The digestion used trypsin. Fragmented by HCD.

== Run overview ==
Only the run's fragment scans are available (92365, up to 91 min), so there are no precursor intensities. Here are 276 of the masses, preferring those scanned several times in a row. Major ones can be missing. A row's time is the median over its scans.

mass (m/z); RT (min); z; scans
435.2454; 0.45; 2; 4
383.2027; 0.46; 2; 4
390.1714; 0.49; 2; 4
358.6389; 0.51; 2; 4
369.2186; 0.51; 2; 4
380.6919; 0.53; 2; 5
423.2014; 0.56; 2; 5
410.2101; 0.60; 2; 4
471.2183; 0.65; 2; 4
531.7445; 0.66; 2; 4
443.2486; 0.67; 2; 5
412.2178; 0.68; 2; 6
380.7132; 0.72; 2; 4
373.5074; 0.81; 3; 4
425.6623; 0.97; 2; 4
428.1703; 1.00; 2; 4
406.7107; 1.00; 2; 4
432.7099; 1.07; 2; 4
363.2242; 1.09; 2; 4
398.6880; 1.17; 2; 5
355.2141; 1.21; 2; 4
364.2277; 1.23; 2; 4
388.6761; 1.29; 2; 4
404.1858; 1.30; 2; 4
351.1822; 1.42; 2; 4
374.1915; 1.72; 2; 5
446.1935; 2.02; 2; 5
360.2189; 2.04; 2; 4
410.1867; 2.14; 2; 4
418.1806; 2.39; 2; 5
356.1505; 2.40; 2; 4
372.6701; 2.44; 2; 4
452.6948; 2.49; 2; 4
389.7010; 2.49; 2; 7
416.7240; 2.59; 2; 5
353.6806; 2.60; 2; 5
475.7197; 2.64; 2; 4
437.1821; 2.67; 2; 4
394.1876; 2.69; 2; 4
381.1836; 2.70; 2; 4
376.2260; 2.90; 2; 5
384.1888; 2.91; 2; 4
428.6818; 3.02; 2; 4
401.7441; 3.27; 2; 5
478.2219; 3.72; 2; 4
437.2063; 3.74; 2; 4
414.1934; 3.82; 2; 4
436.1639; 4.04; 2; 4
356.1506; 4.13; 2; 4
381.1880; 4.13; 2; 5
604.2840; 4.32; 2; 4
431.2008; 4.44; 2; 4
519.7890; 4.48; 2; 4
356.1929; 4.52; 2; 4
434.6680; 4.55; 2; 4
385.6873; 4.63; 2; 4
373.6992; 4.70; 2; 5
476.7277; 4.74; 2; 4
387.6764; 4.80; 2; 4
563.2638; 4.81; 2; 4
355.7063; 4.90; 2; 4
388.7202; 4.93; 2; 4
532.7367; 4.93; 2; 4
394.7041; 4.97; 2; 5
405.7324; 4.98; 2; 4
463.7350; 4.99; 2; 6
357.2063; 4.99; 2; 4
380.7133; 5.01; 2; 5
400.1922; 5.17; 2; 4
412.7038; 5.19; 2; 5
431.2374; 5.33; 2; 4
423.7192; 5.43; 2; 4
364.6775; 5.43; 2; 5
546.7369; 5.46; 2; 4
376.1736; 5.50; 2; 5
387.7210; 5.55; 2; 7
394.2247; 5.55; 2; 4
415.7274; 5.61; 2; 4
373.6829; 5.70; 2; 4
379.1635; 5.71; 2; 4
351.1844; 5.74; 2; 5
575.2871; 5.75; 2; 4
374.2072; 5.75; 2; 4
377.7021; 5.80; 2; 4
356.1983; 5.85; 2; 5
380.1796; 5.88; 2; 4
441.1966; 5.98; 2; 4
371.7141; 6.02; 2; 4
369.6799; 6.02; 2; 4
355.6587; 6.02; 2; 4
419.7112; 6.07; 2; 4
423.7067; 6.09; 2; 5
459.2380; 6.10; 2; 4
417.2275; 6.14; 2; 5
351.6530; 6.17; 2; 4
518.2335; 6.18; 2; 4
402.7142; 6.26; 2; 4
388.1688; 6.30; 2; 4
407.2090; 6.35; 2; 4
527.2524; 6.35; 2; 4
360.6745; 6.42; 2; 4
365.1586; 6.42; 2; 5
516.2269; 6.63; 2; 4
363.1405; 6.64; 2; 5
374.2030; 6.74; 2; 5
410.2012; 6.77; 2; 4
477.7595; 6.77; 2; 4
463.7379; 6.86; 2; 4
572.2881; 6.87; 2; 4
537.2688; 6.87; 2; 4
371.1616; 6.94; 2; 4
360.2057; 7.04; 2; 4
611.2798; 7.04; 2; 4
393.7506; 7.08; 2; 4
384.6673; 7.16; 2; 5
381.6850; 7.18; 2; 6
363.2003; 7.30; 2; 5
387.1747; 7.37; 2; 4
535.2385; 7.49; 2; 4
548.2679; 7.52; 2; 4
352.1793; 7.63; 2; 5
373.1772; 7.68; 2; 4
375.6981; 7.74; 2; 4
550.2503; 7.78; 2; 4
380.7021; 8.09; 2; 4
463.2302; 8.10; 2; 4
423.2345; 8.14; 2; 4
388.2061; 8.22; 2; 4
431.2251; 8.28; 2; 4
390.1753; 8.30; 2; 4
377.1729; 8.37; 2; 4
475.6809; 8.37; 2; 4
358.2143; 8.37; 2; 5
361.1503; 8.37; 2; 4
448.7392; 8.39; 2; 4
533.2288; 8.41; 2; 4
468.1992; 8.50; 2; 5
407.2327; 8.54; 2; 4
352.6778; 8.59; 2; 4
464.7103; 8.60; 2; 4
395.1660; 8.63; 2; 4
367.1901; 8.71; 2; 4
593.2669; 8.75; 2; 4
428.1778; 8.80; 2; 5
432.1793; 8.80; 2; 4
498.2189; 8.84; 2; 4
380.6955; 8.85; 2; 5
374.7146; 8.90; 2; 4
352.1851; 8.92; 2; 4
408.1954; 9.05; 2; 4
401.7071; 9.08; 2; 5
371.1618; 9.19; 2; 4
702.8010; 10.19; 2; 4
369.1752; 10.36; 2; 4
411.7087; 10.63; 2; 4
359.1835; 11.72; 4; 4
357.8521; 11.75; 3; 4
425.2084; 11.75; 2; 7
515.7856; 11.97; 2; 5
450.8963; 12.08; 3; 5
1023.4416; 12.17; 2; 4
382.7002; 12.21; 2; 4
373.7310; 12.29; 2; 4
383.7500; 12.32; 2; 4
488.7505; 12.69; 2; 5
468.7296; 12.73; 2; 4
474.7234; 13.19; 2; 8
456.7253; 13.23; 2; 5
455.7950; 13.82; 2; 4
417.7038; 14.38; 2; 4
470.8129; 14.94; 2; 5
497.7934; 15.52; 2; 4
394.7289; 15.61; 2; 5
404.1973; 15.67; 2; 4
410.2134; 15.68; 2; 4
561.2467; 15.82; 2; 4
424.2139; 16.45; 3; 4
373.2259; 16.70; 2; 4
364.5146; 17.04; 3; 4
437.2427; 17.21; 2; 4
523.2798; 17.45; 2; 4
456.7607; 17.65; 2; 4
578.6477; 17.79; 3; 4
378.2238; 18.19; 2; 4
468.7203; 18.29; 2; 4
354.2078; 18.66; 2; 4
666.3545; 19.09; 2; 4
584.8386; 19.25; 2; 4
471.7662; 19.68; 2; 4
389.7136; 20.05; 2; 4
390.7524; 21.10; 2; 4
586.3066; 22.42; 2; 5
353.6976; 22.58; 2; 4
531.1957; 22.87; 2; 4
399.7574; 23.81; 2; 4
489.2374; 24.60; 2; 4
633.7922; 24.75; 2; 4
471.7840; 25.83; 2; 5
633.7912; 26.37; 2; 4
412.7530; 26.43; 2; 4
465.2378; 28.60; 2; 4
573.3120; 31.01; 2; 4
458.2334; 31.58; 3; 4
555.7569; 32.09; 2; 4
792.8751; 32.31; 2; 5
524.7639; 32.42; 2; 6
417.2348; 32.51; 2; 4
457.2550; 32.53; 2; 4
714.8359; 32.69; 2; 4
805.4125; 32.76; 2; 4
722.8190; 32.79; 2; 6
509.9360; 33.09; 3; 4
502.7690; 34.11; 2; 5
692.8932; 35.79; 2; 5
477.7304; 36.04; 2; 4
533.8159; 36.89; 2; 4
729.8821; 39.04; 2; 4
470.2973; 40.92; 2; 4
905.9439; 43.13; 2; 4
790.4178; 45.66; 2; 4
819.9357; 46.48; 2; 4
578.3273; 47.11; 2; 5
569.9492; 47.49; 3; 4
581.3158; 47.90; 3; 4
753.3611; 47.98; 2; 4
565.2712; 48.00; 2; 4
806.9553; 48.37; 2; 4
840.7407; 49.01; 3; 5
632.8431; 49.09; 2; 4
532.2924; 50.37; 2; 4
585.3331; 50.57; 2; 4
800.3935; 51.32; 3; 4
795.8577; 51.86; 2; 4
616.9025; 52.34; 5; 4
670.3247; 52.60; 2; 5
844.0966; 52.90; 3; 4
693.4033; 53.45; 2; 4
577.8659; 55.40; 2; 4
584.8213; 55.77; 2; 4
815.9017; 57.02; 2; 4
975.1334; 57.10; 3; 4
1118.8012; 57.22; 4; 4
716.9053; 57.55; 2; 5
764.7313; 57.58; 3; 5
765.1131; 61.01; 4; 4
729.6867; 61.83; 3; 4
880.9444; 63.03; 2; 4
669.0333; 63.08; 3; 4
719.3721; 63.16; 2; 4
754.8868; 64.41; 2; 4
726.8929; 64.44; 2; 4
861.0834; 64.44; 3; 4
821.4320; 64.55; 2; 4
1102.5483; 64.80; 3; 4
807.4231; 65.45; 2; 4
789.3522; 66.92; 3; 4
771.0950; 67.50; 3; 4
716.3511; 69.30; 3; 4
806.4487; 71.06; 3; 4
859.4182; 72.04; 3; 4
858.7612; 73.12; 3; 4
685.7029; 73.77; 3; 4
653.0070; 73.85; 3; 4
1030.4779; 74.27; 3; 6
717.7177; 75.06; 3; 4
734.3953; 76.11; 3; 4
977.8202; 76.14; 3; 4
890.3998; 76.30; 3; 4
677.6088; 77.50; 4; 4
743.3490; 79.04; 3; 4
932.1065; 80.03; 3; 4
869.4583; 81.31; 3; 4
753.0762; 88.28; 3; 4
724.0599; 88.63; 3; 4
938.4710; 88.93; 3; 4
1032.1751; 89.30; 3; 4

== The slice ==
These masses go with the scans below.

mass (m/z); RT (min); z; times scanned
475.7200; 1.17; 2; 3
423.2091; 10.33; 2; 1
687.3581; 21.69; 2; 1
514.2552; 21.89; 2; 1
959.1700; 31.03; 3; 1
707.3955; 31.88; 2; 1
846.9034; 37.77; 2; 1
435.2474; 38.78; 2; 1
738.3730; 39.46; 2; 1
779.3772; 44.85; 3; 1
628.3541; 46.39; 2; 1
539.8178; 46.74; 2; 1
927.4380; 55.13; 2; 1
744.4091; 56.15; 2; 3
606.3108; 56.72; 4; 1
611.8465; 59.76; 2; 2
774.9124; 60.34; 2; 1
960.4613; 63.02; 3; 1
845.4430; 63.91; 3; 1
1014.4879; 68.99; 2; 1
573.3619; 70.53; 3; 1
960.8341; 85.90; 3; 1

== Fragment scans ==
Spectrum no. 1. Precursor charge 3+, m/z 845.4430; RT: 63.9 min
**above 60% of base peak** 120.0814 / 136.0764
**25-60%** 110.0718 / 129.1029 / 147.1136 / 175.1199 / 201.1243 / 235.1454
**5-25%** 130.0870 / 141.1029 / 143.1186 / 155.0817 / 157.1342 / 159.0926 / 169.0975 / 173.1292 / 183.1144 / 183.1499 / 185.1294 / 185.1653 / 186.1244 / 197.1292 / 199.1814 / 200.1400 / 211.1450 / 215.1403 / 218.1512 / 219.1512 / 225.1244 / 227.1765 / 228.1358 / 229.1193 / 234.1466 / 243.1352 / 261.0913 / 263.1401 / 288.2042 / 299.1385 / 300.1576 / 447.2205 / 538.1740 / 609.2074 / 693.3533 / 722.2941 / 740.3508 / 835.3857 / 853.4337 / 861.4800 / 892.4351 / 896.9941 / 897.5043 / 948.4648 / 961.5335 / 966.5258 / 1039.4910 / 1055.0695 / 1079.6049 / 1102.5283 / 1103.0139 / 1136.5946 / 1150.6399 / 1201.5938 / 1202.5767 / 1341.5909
Suggested sequence: VYYSTQAAIRPPTFVFFVNDAK (0.90)
Matched peaks: imm Y 136.0764; imm F 120.0814; y1-18 129.1029; a2 235.1454; y1 147.1136; y2-17 201.1243; b2 263.1401; y1-17 130.0870; y2 218.1512; y20^2+ 1136.5946; y19^2+ 1055.0695; y4 447.2205; y6 693.3533; y2-18 200.1400; y16^2+ 896.9941; y15^2+ 861.4800

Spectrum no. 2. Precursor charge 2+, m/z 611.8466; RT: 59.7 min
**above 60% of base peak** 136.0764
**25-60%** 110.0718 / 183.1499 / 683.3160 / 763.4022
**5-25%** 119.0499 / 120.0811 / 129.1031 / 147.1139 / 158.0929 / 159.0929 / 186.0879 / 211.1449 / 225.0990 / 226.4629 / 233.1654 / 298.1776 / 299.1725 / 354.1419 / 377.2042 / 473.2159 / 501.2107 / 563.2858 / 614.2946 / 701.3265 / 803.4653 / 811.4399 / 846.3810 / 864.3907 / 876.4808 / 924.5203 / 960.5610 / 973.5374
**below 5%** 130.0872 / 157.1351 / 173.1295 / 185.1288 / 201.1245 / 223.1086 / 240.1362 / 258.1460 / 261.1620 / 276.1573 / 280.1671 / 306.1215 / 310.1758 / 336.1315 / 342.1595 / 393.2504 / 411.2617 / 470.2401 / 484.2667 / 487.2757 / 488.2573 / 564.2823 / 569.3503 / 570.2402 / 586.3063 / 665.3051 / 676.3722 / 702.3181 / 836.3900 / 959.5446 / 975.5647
Suggested sequence: NAILAVMSIYK (0.99)
Matched peaks: imm Y 136.0764; b2 186.0879; b3 299.1725; a2 158.0929; y1-18 129.1031; y1 147.1139; y7 811.4399; y8 924.5203; y1-17 130.0872; y2 310.1758

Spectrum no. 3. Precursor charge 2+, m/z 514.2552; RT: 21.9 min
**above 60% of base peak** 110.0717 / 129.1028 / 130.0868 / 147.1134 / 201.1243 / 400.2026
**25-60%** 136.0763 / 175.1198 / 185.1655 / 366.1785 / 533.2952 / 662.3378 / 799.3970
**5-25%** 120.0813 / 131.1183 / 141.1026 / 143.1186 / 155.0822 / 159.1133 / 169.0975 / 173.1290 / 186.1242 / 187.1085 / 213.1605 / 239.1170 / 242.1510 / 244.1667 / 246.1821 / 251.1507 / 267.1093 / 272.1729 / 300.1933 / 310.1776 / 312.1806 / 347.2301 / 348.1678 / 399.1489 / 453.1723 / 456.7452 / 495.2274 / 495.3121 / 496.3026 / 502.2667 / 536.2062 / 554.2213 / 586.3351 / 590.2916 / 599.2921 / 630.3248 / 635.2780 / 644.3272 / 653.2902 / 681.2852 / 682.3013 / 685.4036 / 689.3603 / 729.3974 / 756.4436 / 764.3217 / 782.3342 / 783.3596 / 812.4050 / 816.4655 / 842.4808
Suggested sequence: DIHEGETVK (0.99)
Matched peaks: imm H 110.0717; y1 147.1134; y7^2+ 400.2026; y1-18 129.1028; a2 201.1243; y1-17 130.0868; y6 662.3378; y7 799.3970; b3 366.1785; y5 533.2952; b7-18 764.3217; internal HE 267.1093; b6 681.2852; a6 653.2902; b7 782.3342; y2 246.1821; y3 347.2301; b3-18 348.1678; internal IH 251.1507; y6-18 644.3272; internal HEGE 453.1723; y8^2+ 456.7452; internal HE-28 239.1170

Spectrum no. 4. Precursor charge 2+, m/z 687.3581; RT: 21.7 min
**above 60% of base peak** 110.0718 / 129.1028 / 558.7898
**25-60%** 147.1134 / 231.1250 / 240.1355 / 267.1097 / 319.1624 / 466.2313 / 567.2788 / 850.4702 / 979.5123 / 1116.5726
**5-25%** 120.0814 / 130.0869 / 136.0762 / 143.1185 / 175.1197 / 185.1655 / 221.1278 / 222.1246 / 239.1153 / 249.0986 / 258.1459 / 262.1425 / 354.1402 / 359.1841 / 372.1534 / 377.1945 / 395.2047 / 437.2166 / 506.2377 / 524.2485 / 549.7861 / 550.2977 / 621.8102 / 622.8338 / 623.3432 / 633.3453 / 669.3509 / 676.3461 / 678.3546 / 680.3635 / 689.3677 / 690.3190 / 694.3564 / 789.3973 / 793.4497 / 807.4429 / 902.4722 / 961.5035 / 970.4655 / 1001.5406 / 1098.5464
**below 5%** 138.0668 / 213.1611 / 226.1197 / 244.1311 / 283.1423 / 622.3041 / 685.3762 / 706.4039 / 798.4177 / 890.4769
Suggested sequence: EKHEGLITFGDK (0.99)
Matched peaks: y1-18 129.1028; y10^2+ 558.7898; imm H 110.0718; y8 850.4702; y9 979.5123; y1 147.1134; y5 567.2788; b2-18 240.1355; y3 319.1624; y10 1116.5726; internal HE 267.1097; y4 466.2313; parent-18^2+ 678.3546; y1-17 130.0869; y2 262.1425; imm F 120.0814; y6 680.3635; b3-18 377.1945; internal HEGL 437.2166; y9-18 961.5035; internal HE-28 239.1153; b6-18 676.3461; b4-18 506.2377; b2 258.1459; internal HE-18 249.0986; b4 524.2485; y11^2+ 622.8338; b3 395.2047; b6 694.3564; y7 793.4497; b7 807.4429; y10-18^2+ 549.7861; b8-18 890.4769; y2-18 244.1311

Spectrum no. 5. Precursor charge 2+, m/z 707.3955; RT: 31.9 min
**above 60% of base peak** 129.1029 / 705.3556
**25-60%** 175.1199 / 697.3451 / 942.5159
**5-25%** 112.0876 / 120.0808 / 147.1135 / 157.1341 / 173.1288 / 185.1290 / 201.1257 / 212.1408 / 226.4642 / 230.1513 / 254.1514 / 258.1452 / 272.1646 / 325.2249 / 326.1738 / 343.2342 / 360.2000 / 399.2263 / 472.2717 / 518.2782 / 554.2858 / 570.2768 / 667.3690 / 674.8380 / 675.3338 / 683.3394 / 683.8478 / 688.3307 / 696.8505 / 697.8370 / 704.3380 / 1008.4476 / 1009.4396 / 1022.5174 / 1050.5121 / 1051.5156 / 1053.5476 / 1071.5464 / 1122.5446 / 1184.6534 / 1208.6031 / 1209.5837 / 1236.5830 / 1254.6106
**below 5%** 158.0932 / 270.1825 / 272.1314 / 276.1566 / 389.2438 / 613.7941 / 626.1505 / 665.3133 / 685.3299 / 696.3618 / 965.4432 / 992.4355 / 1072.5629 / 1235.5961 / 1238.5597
Suggested sequence: TKLEPVEVELEK (0.99)
Matched peaks: y1-18 129.1029; y8 942.5159; b2 230.1513; y10 1184.6534; b3 343.2342; y9 1071.5464; internal PVEVE 554.2858; b7^2+ 399.2263; b4 472.2717; b3-18 325.2249; internal PVEVEL 667.3690; b2-18 212.1408; y9-18 1053.5476; y1 147.1135; y2-18 258.1452; internal EPV 326.1738; y4 518.2782; y2 276.1566; y3 389.2438

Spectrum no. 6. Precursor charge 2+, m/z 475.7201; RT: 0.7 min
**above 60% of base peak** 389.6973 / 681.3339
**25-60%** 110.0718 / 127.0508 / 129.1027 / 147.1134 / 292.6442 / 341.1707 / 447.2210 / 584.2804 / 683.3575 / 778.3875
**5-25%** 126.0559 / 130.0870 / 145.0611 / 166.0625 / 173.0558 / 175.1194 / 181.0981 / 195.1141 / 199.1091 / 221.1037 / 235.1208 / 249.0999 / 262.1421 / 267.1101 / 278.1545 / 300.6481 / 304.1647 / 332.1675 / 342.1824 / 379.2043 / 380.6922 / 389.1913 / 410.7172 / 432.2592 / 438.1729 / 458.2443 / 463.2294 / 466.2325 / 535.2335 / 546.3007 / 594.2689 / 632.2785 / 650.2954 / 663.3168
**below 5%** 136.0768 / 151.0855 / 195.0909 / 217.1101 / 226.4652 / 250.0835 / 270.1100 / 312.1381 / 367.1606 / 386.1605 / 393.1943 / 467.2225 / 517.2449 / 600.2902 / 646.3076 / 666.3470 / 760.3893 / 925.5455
Suggested sequence: GDPPHGQDK (0.99)
Matched peaks: y7^2+ 389.6973; y6 681.3339; imm H 110.0718; y1-18 129.1027; y6^2+ 341.1707; y5 584.2804; y5^2+ 292.6442; y4 447.2210; y1 147.1134; y7 778.3875; internal PPHGQD 632.2785; y1-17 130.0870; a2 145.0611; b2 173.0558; internal PP 195.1141; y6-18^2+ 332.1675; y6-18 663.3168; y2 262.1421; internal PH 235.1208; y7-18^2+ 380.6922; internal HGQD 438.1729; b3 270.1100; b4 367.1606

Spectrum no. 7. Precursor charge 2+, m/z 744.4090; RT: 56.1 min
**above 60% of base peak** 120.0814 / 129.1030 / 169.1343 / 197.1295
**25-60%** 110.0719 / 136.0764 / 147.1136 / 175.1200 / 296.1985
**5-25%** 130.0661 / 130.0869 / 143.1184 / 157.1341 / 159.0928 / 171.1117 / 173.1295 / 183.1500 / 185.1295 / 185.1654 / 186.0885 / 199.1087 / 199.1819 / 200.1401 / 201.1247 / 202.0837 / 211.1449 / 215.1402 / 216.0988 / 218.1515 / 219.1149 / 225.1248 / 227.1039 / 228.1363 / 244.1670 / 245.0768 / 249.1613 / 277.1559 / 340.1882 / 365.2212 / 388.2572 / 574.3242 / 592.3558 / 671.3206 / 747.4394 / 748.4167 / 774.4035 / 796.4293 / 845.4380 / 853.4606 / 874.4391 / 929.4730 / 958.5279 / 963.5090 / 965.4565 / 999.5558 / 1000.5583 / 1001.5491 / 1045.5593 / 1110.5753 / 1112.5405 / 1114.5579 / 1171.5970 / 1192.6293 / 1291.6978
Suggested sequence: PVVFSLAAEGEAGIK (0.99)
Matched peaks: imm F 120.0814; b2 197.1295; a2 169.1343; y1-18 129.1030; y1 147.1136; b3 296.1985; y12 1192.6293; y9 845.4380; y11 1045.5593; y1-17 130.0869; y8 774.4035; y13 1291.6978; y6 574.3242; y10 958.5279; y4 388.2572; internal LA-28 157.1341; internal SL 201.1247; internal LA 185.1295; internal SL-28 173.1295; b12 1171.5970

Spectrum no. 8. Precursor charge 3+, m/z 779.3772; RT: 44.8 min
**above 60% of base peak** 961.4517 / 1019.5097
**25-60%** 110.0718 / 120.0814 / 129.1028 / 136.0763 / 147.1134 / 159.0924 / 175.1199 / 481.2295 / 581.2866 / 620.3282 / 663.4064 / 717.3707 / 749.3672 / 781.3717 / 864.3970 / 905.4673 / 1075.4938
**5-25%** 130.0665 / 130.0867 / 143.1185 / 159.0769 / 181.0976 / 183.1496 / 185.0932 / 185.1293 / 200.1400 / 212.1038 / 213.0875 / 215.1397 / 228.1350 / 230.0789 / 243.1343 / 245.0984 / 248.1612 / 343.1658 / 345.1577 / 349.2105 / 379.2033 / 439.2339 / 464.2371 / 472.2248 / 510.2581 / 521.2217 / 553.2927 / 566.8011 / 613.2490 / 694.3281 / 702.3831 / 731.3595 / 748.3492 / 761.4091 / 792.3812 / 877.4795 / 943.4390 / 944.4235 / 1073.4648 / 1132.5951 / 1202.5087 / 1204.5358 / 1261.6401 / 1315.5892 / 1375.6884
Suggested sequence: TGWVHPNINLENPDEGVDTTK (0.99)
Matched peaks: y9 961.4517; b9 1019.5097; y1-18 129.1028; imm W 159.0924; y9^2+ 481.2295; y1 147.1134; y7 749.3672; imm H 110.0718; b5 581.2866; y8 864.3970; y10 1075.4938; y6 620.3282; b8 905.4673; y4 464.2371; y1-17 130.0867; b10 1132.5951; internal PD 213.0875; internal PNIN 439.2339; b9^2+ 510.2581; y3 349.2105; y9-17 944.4235; b11 1261.6401; b7 792.3812; b3 345.1577; a5 553.2927; y7-18 731.3595; internal NI 228.1350; internal PDEGVD 613.2490; internal NI-28 200.1400; b12 1375.6884; internal PN 212.1038; y9-18 943.4390; b2 159.0769; y11 1204.5358; y2 248.1612; internal PD-28 185.0932; internal LE 243.1343; b10^2+ 566.8011; y9-18^2+ 472.2248; internal LE-28 215.1397

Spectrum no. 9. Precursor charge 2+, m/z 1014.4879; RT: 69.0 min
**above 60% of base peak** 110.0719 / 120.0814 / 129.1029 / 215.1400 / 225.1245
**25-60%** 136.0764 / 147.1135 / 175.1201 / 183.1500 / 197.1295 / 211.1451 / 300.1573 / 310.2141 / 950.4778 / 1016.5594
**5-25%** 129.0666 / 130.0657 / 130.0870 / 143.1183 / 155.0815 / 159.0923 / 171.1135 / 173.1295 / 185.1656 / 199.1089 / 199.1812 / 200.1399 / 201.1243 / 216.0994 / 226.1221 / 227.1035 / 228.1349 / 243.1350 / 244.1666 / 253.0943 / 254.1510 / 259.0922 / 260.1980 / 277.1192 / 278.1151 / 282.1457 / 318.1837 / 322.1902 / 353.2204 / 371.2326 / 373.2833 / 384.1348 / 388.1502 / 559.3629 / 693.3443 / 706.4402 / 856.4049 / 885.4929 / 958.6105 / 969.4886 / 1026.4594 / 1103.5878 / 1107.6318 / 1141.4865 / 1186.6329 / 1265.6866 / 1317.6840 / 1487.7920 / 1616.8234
Suggested sequence: EEFENNSASSQVFWLLK (0.99)
Matched peaks: imm F 120.0814; y1-18 129.1029; y1 147.1135; imm W 159.0923; y1-17 130.0870; b2 259.0922; y2 260.1980; y4 559.3629; y9 1107.6318; y5 706.4402; y11 1265.6866; y3 373.2833; b3-18 388.1502

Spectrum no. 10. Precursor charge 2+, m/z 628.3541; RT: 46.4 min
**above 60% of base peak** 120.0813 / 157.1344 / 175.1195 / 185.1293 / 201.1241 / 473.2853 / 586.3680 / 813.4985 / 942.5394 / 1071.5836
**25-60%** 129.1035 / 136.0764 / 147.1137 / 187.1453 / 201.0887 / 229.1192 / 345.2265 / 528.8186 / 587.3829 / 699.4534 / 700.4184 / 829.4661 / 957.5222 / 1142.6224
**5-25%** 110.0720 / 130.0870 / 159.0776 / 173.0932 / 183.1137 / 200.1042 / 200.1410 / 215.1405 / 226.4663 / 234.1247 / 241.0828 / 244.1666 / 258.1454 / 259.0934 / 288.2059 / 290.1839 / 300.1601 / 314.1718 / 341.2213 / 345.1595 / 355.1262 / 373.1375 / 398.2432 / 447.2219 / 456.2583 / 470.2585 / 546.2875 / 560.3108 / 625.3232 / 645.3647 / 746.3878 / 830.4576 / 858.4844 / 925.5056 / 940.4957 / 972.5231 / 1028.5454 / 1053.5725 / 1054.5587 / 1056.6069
Suggested sequence: LAEENLLQGIR (0.99)
Matched peaks: a2 157.1344; b2 185.1293; y7 813.4985; y5 586.3680; y8 942.5394; y9 1071.5836; y1 175.1195; y4 473.2853; y3 345.2265; y6 699.4534; y10 1142.6224; internal AE 201.0887; y2 288.2059; internal EEN-18 355.1262; b3 314.1718; y4-17 456.2583; y9-17 1054.5587; y8-17 925.5056; internal NLL 341.2213; y9-18 1053.5725; internal EE-18 241.0828; internal EE 259.0934; internal AE-28 173.0932; internal EEN 373.1375

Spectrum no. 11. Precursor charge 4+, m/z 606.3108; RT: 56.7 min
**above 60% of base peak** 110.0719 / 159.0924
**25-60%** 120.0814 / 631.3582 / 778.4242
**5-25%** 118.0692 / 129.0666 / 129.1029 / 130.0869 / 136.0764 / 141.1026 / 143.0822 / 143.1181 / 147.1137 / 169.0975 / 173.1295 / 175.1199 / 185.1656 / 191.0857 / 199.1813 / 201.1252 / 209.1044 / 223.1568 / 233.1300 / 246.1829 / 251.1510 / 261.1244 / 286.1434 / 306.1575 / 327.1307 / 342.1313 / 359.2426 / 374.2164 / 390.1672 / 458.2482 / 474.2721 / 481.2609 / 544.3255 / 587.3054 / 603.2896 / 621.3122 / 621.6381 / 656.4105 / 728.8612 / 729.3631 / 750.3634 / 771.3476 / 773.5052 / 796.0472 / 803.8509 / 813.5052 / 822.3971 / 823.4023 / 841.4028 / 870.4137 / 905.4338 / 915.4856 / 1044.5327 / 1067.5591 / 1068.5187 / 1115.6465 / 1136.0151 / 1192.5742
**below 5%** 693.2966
Suggested sequence: AGELIHEAVLALHYGASSEDIAR (0.65)
Matched peaks: imm H 110.0719; y1 175.1199; imm Y 136.0764; y10 1068.5187; y9 905.4338; b2 129.0666; y4 474.2721; y3 359.2426; y11^2+ 603.2896; b7 750.3634

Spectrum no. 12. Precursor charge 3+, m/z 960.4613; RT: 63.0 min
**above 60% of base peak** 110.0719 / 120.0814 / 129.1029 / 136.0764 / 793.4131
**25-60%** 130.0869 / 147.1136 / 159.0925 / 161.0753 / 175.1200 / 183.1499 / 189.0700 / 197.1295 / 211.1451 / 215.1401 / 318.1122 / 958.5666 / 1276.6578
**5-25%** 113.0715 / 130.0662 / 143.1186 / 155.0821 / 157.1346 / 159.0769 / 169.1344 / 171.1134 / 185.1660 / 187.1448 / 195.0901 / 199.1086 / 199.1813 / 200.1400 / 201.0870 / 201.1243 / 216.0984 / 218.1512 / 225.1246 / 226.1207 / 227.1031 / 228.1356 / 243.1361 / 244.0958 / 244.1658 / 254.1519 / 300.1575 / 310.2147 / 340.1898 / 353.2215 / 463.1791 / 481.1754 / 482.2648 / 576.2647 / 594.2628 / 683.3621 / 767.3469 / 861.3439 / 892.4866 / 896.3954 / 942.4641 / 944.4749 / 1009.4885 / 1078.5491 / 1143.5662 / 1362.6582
Suggested sequence: GMEYLIEWKDEHAPTWVPSDYIAK via the M+1 peak (0.90)
Matched peaks: y1-18 129.1029; y7 793.4131; imm H 110.0719; imm Y 136.0764; y1 147.1136; imm W 159.0925; y11 1276.6578; y1-17 130.0869; b2 189.0700; b3 318.1122; a2 161.0753; y2 218.1512; y2-17 201.1243; b5 594.2628; y8 892.4866; y9 1078.5491; y2-18 200.1400; b4 481.1754; internal PSDYI 576.2647

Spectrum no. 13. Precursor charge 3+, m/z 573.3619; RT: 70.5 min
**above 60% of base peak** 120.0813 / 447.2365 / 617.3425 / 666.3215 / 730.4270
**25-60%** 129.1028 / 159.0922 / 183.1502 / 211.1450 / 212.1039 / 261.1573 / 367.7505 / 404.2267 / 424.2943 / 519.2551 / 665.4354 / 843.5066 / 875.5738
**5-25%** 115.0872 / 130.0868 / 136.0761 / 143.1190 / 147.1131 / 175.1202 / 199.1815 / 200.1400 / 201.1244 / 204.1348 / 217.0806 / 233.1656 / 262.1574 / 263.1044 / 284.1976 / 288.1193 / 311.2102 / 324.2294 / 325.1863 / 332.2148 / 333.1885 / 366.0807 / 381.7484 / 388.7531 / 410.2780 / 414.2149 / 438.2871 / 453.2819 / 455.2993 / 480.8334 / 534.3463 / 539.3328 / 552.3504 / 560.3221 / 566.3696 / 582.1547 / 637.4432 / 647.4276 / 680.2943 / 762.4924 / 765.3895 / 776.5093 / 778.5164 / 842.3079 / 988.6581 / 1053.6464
Suggested sequence: LPNIKVPLILGIWGGK (0.99)
Matched peaks: y6 617.3425; y7 730.4270; y4 447.2365; y3 261.1573; a2 183.1502; b2 211.1450; b8 875.5738; y1-18 129.1028; b6 665.4354; imm W 159.0922; y8 843.5066; internal PN 212.1039; b3 325.1863; b7^2+ 381.7484; y10 1053.6464; b8^2+ 438.2871; b7 762.4924; internal PNIKV 552.3504; y2 204.1348; y1 147.1131; y5 560.3221; b5 566.3696; b9 988.6581; internal PNIK 453.2819; internal ILG 284.1976; internal PLI 324.2294; internal NIKV 455.2993; a6 637.4432; b6-18 647.4276; internal GIWG 414.2149; y1-17 130.0868

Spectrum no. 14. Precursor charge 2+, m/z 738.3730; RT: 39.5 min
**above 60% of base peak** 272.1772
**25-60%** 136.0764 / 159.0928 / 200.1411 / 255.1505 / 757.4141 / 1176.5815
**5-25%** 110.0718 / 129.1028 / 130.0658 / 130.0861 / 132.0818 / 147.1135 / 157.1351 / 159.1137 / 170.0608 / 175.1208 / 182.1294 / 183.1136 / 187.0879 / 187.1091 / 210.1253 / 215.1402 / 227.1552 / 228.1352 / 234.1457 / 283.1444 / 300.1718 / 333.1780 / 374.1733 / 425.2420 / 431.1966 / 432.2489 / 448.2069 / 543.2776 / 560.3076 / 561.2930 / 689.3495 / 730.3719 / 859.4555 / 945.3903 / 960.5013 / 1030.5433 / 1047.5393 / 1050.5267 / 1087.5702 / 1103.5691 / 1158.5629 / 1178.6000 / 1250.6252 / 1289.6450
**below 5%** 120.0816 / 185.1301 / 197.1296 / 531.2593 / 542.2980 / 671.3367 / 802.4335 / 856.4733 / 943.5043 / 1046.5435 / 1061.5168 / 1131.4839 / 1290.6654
Suggested sequence: WIESTGIEQVGEK (0.99)
Matched peaks: a2 272.1772; imm W 159.0928; internal QV-28 200.1411; y11 1176.5815; y1-18 129.1028; y1 147.1135; y10 1047.5393; y8 859.4555; y3 333.1780; b2 300.1718; y6 689.3495; y4 432.2489; y9 960.5013; internal QV 228.1352; y11-18 1158.5629; y5 560.3076; y1-17 130.0861; y5-17 543.2776; y6-18 671.3367; y7 802.4335; y5-18 542.2980

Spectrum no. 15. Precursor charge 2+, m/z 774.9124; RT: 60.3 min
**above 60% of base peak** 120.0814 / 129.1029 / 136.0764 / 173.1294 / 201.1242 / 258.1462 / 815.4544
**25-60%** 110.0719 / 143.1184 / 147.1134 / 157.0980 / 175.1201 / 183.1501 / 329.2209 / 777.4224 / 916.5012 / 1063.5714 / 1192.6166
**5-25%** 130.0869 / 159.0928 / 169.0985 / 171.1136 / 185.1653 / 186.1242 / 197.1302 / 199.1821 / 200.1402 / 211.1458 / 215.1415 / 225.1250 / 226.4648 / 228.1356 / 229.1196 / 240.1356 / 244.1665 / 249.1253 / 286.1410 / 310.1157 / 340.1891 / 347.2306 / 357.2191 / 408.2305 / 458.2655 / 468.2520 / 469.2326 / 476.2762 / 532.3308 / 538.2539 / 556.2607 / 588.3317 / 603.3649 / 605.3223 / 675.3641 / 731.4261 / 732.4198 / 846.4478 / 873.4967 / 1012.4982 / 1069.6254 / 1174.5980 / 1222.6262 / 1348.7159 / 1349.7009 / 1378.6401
Suggested sequence: SLGVEFTPLEESIK (0.99)
Matched peaks: b3 258.1462; y1-18 129.1029; a2 173.1294; y7 815.4544; imm F 120.0814; b2 201.1242; y10 1192.6166; y8 916.5012; y9 1063.5714; internal PL-28 183.1501; internal LG-28 143.1184; y1 147.1134; internal GV 157.0980; y3-18 329.2209; y12 1348.7159; internal PL 211.1458; internal PLEE 469.2326; internal LG 171.1136; internal FT 249.1253; y4 476.2762; y5 605.3223; b3-18 240.1356; y10-18 1174.5980; y3 347.2306; internal VE 229.1196; internal GVE 286.1410; y1-17 130.0869; internal PLE 340.1891; internal PLEES 556.2607; b4 357.2191; y7^2+ 408.2305; y4-18 458.2655; b5-18 468.2520

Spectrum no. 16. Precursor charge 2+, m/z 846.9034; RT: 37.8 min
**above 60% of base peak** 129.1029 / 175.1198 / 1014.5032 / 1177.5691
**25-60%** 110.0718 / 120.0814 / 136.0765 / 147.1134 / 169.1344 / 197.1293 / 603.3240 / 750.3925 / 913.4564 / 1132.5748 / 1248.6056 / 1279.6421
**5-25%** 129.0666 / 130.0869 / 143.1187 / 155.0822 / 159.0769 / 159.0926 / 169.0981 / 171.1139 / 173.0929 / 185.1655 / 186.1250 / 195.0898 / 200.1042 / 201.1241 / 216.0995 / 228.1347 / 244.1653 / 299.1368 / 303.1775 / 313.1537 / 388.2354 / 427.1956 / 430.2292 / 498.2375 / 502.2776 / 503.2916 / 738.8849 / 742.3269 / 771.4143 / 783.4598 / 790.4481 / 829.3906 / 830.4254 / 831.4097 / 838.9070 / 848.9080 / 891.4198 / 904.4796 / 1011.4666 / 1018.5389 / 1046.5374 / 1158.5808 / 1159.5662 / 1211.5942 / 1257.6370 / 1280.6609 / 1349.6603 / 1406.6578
Suggested sequence: AGASGTAYTYFTAANAR (0.99)
Matched peaks: y1 175.1198; y10 1177.5691; y9 1014.5032; y8 913.4564; imm Y 136.0765; y11 1248.6056; y7 750.3925; imm F 120.0814; y6 603.3240; b3 200.1042; internal GAS 216.0995; b6-18 427.1956; y12 1349.6603; y10-18 1159.5662; b7-18 498.2375; y5 502.2776; b2 129.0666

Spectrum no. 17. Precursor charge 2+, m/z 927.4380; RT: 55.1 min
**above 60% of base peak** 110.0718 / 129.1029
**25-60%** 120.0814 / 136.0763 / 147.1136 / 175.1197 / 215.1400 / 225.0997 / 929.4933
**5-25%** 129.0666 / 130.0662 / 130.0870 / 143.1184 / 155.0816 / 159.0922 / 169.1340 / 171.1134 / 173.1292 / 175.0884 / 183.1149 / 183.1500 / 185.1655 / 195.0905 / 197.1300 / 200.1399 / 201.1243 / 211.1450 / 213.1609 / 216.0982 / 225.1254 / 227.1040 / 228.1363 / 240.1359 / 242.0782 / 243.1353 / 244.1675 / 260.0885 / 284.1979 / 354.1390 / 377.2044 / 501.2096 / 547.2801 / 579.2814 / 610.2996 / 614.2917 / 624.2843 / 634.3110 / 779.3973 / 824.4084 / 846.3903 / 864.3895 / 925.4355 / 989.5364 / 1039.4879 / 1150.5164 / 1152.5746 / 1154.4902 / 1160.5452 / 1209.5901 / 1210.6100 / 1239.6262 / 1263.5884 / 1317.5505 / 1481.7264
Suggested sequence: DSGIGSQGITNSINMMTK (0.90)
Matched peaks: y1-18 129.1029; y1 147.1136; y9 1039.4879; y1-17 130.0870; b3-18 242.0782; y11 1209.5901; y10 1152.5746; y5 624.2843; b3 260.0885; y14 1481.7264; y7 824.4084

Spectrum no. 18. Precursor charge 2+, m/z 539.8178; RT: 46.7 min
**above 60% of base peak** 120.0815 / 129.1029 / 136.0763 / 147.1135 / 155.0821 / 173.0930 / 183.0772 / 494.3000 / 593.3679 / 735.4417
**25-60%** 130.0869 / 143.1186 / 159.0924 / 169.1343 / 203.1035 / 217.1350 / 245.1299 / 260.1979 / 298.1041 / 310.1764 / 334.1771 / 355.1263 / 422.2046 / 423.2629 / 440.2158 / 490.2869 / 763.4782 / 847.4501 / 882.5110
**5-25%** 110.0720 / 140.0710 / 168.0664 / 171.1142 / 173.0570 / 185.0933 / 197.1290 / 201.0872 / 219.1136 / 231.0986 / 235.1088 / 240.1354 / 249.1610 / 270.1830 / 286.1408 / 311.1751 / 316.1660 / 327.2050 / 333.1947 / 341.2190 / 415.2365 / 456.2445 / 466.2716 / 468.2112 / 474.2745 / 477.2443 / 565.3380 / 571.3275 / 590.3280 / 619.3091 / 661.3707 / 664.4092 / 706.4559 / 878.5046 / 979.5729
Suggested sequence: VPFAVVGVYK (0.99)
Matched peaks: y1 147.1135; y7 735.4417; y1-18 129.1029; imm Y 136.0763; imm F 120.0815; y8 882.5110; y1-17 130.0869; y2 310.1764; a2 169.1343; y9^2+ 490.2869; y5 565.3380; y6 664.4092; internal PFA 316.1660; b2 197.1290; y4 466.2716; b4 415.2365; internal AVVG 327.2050; y9 979.5729; internal PFAVVG 571.3275; internal AVV 270.1830
Another precursor seems to contribute: EADGIVAYLK/2 at m/z 539.79, with b2 201.0872; y2 260.1979; y3 423.2629; y4 494.3000; y5 593.3679; y6 706.4559; y7 763.4782; y8 878.5046

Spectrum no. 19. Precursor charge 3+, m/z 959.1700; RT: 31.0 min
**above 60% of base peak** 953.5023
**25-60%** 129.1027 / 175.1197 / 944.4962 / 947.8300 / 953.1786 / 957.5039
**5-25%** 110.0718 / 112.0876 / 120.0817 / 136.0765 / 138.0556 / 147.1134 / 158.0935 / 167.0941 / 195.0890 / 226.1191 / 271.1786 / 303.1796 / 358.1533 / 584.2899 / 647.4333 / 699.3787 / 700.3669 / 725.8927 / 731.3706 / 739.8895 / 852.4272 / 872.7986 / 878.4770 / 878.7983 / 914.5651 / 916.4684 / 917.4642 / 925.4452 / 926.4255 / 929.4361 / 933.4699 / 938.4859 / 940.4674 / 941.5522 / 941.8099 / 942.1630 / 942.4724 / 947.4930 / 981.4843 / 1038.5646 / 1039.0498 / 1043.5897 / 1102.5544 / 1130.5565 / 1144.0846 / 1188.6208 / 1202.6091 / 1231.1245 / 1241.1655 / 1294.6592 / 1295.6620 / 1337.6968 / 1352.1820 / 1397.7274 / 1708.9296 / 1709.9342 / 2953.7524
Suggested sequence: QNHTYRPNRPLTPQEELQTVGQLR (0.90)
Matched peaks: parent-17^3+ 953.5023; y1 175.1197; parent-18^3+ 953.1786; imm H 110.0718; y12 1397.7274; b9^2+ 584.2899; b16^2+ 981.4843; y18^2+ 1038.5646; y9 1043.5897; y15 13C 1709.9342; b22^2+ 1294.6592; b19-17^2+ 1144.0846; b12-17^2+ 731.3706; y2-17 271.1786; b12^2+ 739.8895; y12^2+ 699.3787; y15 1708.9296; y22^3+ 878.4770; b14^2+ 852.4272; imm Y 136.0765; imm R-17 112.0876; y1-17 158.0935

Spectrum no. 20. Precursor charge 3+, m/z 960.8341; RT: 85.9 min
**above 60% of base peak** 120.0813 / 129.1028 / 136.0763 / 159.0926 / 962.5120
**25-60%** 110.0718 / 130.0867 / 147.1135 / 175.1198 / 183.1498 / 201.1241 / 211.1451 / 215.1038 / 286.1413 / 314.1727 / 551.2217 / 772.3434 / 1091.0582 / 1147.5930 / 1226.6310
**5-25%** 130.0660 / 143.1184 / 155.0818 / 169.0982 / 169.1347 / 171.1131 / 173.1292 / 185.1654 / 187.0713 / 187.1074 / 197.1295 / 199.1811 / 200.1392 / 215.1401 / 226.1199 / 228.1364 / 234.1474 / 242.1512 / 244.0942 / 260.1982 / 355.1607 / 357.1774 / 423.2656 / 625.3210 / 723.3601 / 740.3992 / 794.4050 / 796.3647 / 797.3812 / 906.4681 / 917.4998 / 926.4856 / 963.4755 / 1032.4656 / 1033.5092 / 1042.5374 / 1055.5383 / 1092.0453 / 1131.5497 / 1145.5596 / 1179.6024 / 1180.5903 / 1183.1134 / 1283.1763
Suggested sequence: VDVLSALAEVALEREDLETSLSDYLK via the M+2 peak (0.45); else VDVLSALAEVALEREDIETSLSDYLK via the M+2 peak (0.45)
The sequence fits with Ile and with Leu.
Matched peaks (best match): imm Y 136.0763; y1-18 129.1028; y1 147.1135; b3 314.1727; y22^2+ 1226.6310; b2 215.1038; y20^2+ 1147.5930; y1-17 130.0867; y19^2+ 1091.0582; y9 1055.5383; y2 260.1982; y21^2+ 1183.1134; a2 187.1074; y23^2+ 1283.1763; y3 423.2656; y5 625.3210; y8 926.4856

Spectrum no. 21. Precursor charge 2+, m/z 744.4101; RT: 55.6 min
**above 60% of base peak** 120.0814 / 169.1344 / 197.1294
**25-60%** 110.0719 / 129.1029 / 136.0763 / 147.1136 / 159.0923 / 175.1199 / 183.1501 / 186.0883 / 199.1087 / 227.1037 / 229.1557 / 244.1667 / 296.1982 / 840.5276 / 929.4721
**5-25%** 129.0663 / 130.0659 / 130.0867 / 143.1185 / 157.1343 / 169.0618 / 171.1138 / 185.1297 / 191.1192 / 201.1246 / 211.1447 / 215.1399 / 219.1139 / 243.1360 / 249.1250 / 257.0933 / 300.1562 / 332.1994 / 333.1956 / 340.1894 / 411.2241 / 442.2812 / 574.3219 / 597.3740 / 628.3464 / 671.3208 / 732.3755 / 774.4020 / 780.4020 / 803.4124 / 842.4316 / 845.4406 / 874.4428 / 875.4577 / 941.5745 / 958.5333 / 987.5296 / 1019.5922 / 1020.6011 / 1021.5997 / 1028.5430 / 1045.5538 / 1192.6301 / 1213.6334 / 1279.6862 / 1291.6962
Same precursor as scan 7. Recurring here: scan 7's y1, y6, y8, y9, y10, y11, y12 and y13.
Suggested sequence: PVVFSLAAEGEAGIK (0.99)
Matched peaks: imm F 120.0814; b2 197.1294; a2 169.1344; y1-18 129.1029; y1 147.1136; b3 296.1982; y12 1192.6301; y11 1045.5538; y9 845.4406; y13 1291.6962; y1-17 130.0867; y8 774.4020; y10 958.5333; y6 574.3219

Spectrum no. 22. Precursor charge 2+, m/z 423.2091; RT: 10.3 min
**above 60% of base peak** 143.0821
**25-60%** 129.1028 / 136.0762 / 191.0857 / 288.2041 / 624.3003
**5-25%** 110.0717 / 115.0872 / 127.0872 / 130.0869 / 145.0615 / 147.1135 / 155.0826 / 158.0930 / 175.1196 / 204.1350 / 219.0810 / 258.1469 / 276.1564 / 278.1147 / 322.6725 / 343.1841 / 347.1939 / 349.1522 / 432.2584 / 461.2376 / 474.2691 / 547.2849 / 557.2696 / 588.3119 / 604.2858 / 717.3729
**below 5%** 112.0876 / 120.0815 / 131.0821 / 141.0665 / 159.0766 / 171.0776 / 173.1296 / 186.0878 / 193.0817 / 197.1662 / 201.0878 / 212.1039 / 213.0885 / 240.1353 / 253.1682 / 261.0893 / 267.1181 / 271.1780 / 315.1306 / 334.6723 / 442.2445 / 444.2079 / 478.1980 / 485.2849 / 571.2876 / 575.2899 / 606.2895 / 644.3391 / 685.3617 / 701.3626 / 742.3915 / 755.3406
Suggested sequence: SGGPN(deam)GSIR (0.99)
Matched peaks: y2 288.2041; y1 175.1196; y5 547.2849; y6^2+ 322.6725; y4 432.2584; y1-17 158.0930; b2 145.0615; y6 644.3391; y7 701.3626; imm R-17 112.0876; y2-17 271.1780

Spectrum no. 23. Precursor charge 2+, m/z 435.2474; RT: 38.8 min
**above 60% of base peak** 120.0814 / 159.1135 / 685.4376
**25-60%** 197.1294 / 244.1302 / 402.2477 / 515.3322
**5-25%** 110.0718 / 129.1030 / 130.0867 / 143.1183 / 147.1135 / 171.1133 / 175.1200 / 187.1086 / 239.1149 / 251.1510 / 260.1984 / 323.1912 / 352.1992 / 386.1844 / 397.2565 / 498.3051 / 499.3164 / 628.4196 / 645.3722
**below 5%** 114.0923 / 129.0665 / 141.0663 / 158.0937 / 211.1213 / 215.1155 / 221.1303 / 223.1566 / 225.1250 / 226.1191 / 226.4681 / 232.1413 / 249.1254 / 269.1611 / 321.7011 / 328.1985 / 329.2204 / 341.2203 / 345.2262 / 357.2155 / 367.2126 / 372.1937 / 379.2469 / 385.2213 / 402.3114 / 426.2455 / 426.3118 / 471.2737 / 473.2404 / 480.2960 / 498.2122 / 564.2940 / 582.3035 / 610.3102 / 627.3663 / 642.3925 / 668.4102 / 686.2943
Suggested sequence: (pyro)-QLFTHLK (0.99)
Matched peaks: imm F 120.0814; a2 197.1294; y4 498.3051; imm H 110.0718; y5 645.3722; y1 147.1135; y3 397.2565; y2 260.1984; internal THL 352.1992; internal FTH 386.1844; y5^2+ 323.1912; y1-17 130.0867; y1-18 129.1030; y5-18 627.3663; y3-18 379.2469; parent-18^2+ 426.2455; b2 225.1250; y4-18 480.2960; b4 473.2404; b3 372.1937

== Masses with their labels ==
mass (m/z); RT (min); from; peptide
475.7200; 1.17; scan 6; GDPPHGQDK
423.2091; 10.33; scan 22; SGGPN(deam)GSIR
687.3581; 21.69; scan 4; EKHEGLITFGDK
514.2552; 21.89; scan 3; DIHEGETVK
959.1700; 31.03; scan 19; QNHTYRPNRPLTPQEELQTVGQLR
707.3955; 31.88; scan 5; TKLEPVEVELEK
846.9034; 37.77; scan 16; AGASGTAYTYFTAANAR
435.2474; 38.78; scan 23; (pyro)-QLFTHLK
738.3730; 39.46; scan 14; WIESTGIEQVGEK
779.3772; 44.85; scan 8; TGWVHPNINLENPDEGVDTTK
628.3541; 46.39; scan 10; LAEENLLQGIR
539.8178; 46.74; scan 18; VPFAVVGVYK
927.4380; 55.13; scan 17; DSGIGSQGITNSINMMTK
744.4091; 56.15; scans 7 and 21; PVVFSLAAEGEAGIK
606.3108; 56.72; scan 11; AGELIHEAVLALHYGASSEDIAR (uncertain)
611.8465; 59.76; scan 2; NAILAVMSIYK
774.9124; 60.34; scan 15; SLGVEFTPLEESIK
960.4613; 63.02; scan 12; GMEYLIEWKDEHAPTWVPSDYIAK via the M+1 peak
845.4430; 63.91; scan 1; VYYSTQAAIRPPTFVFFVNDAK
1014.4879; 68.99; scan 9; EEFENNSASSQVFWLLK
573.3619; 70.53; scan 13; LPNIKVPLILGIWGGK
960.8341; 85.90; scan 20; VDVLSALAEVALEREDLETSLSDYLK via the M+2 peak (I or L uncertain)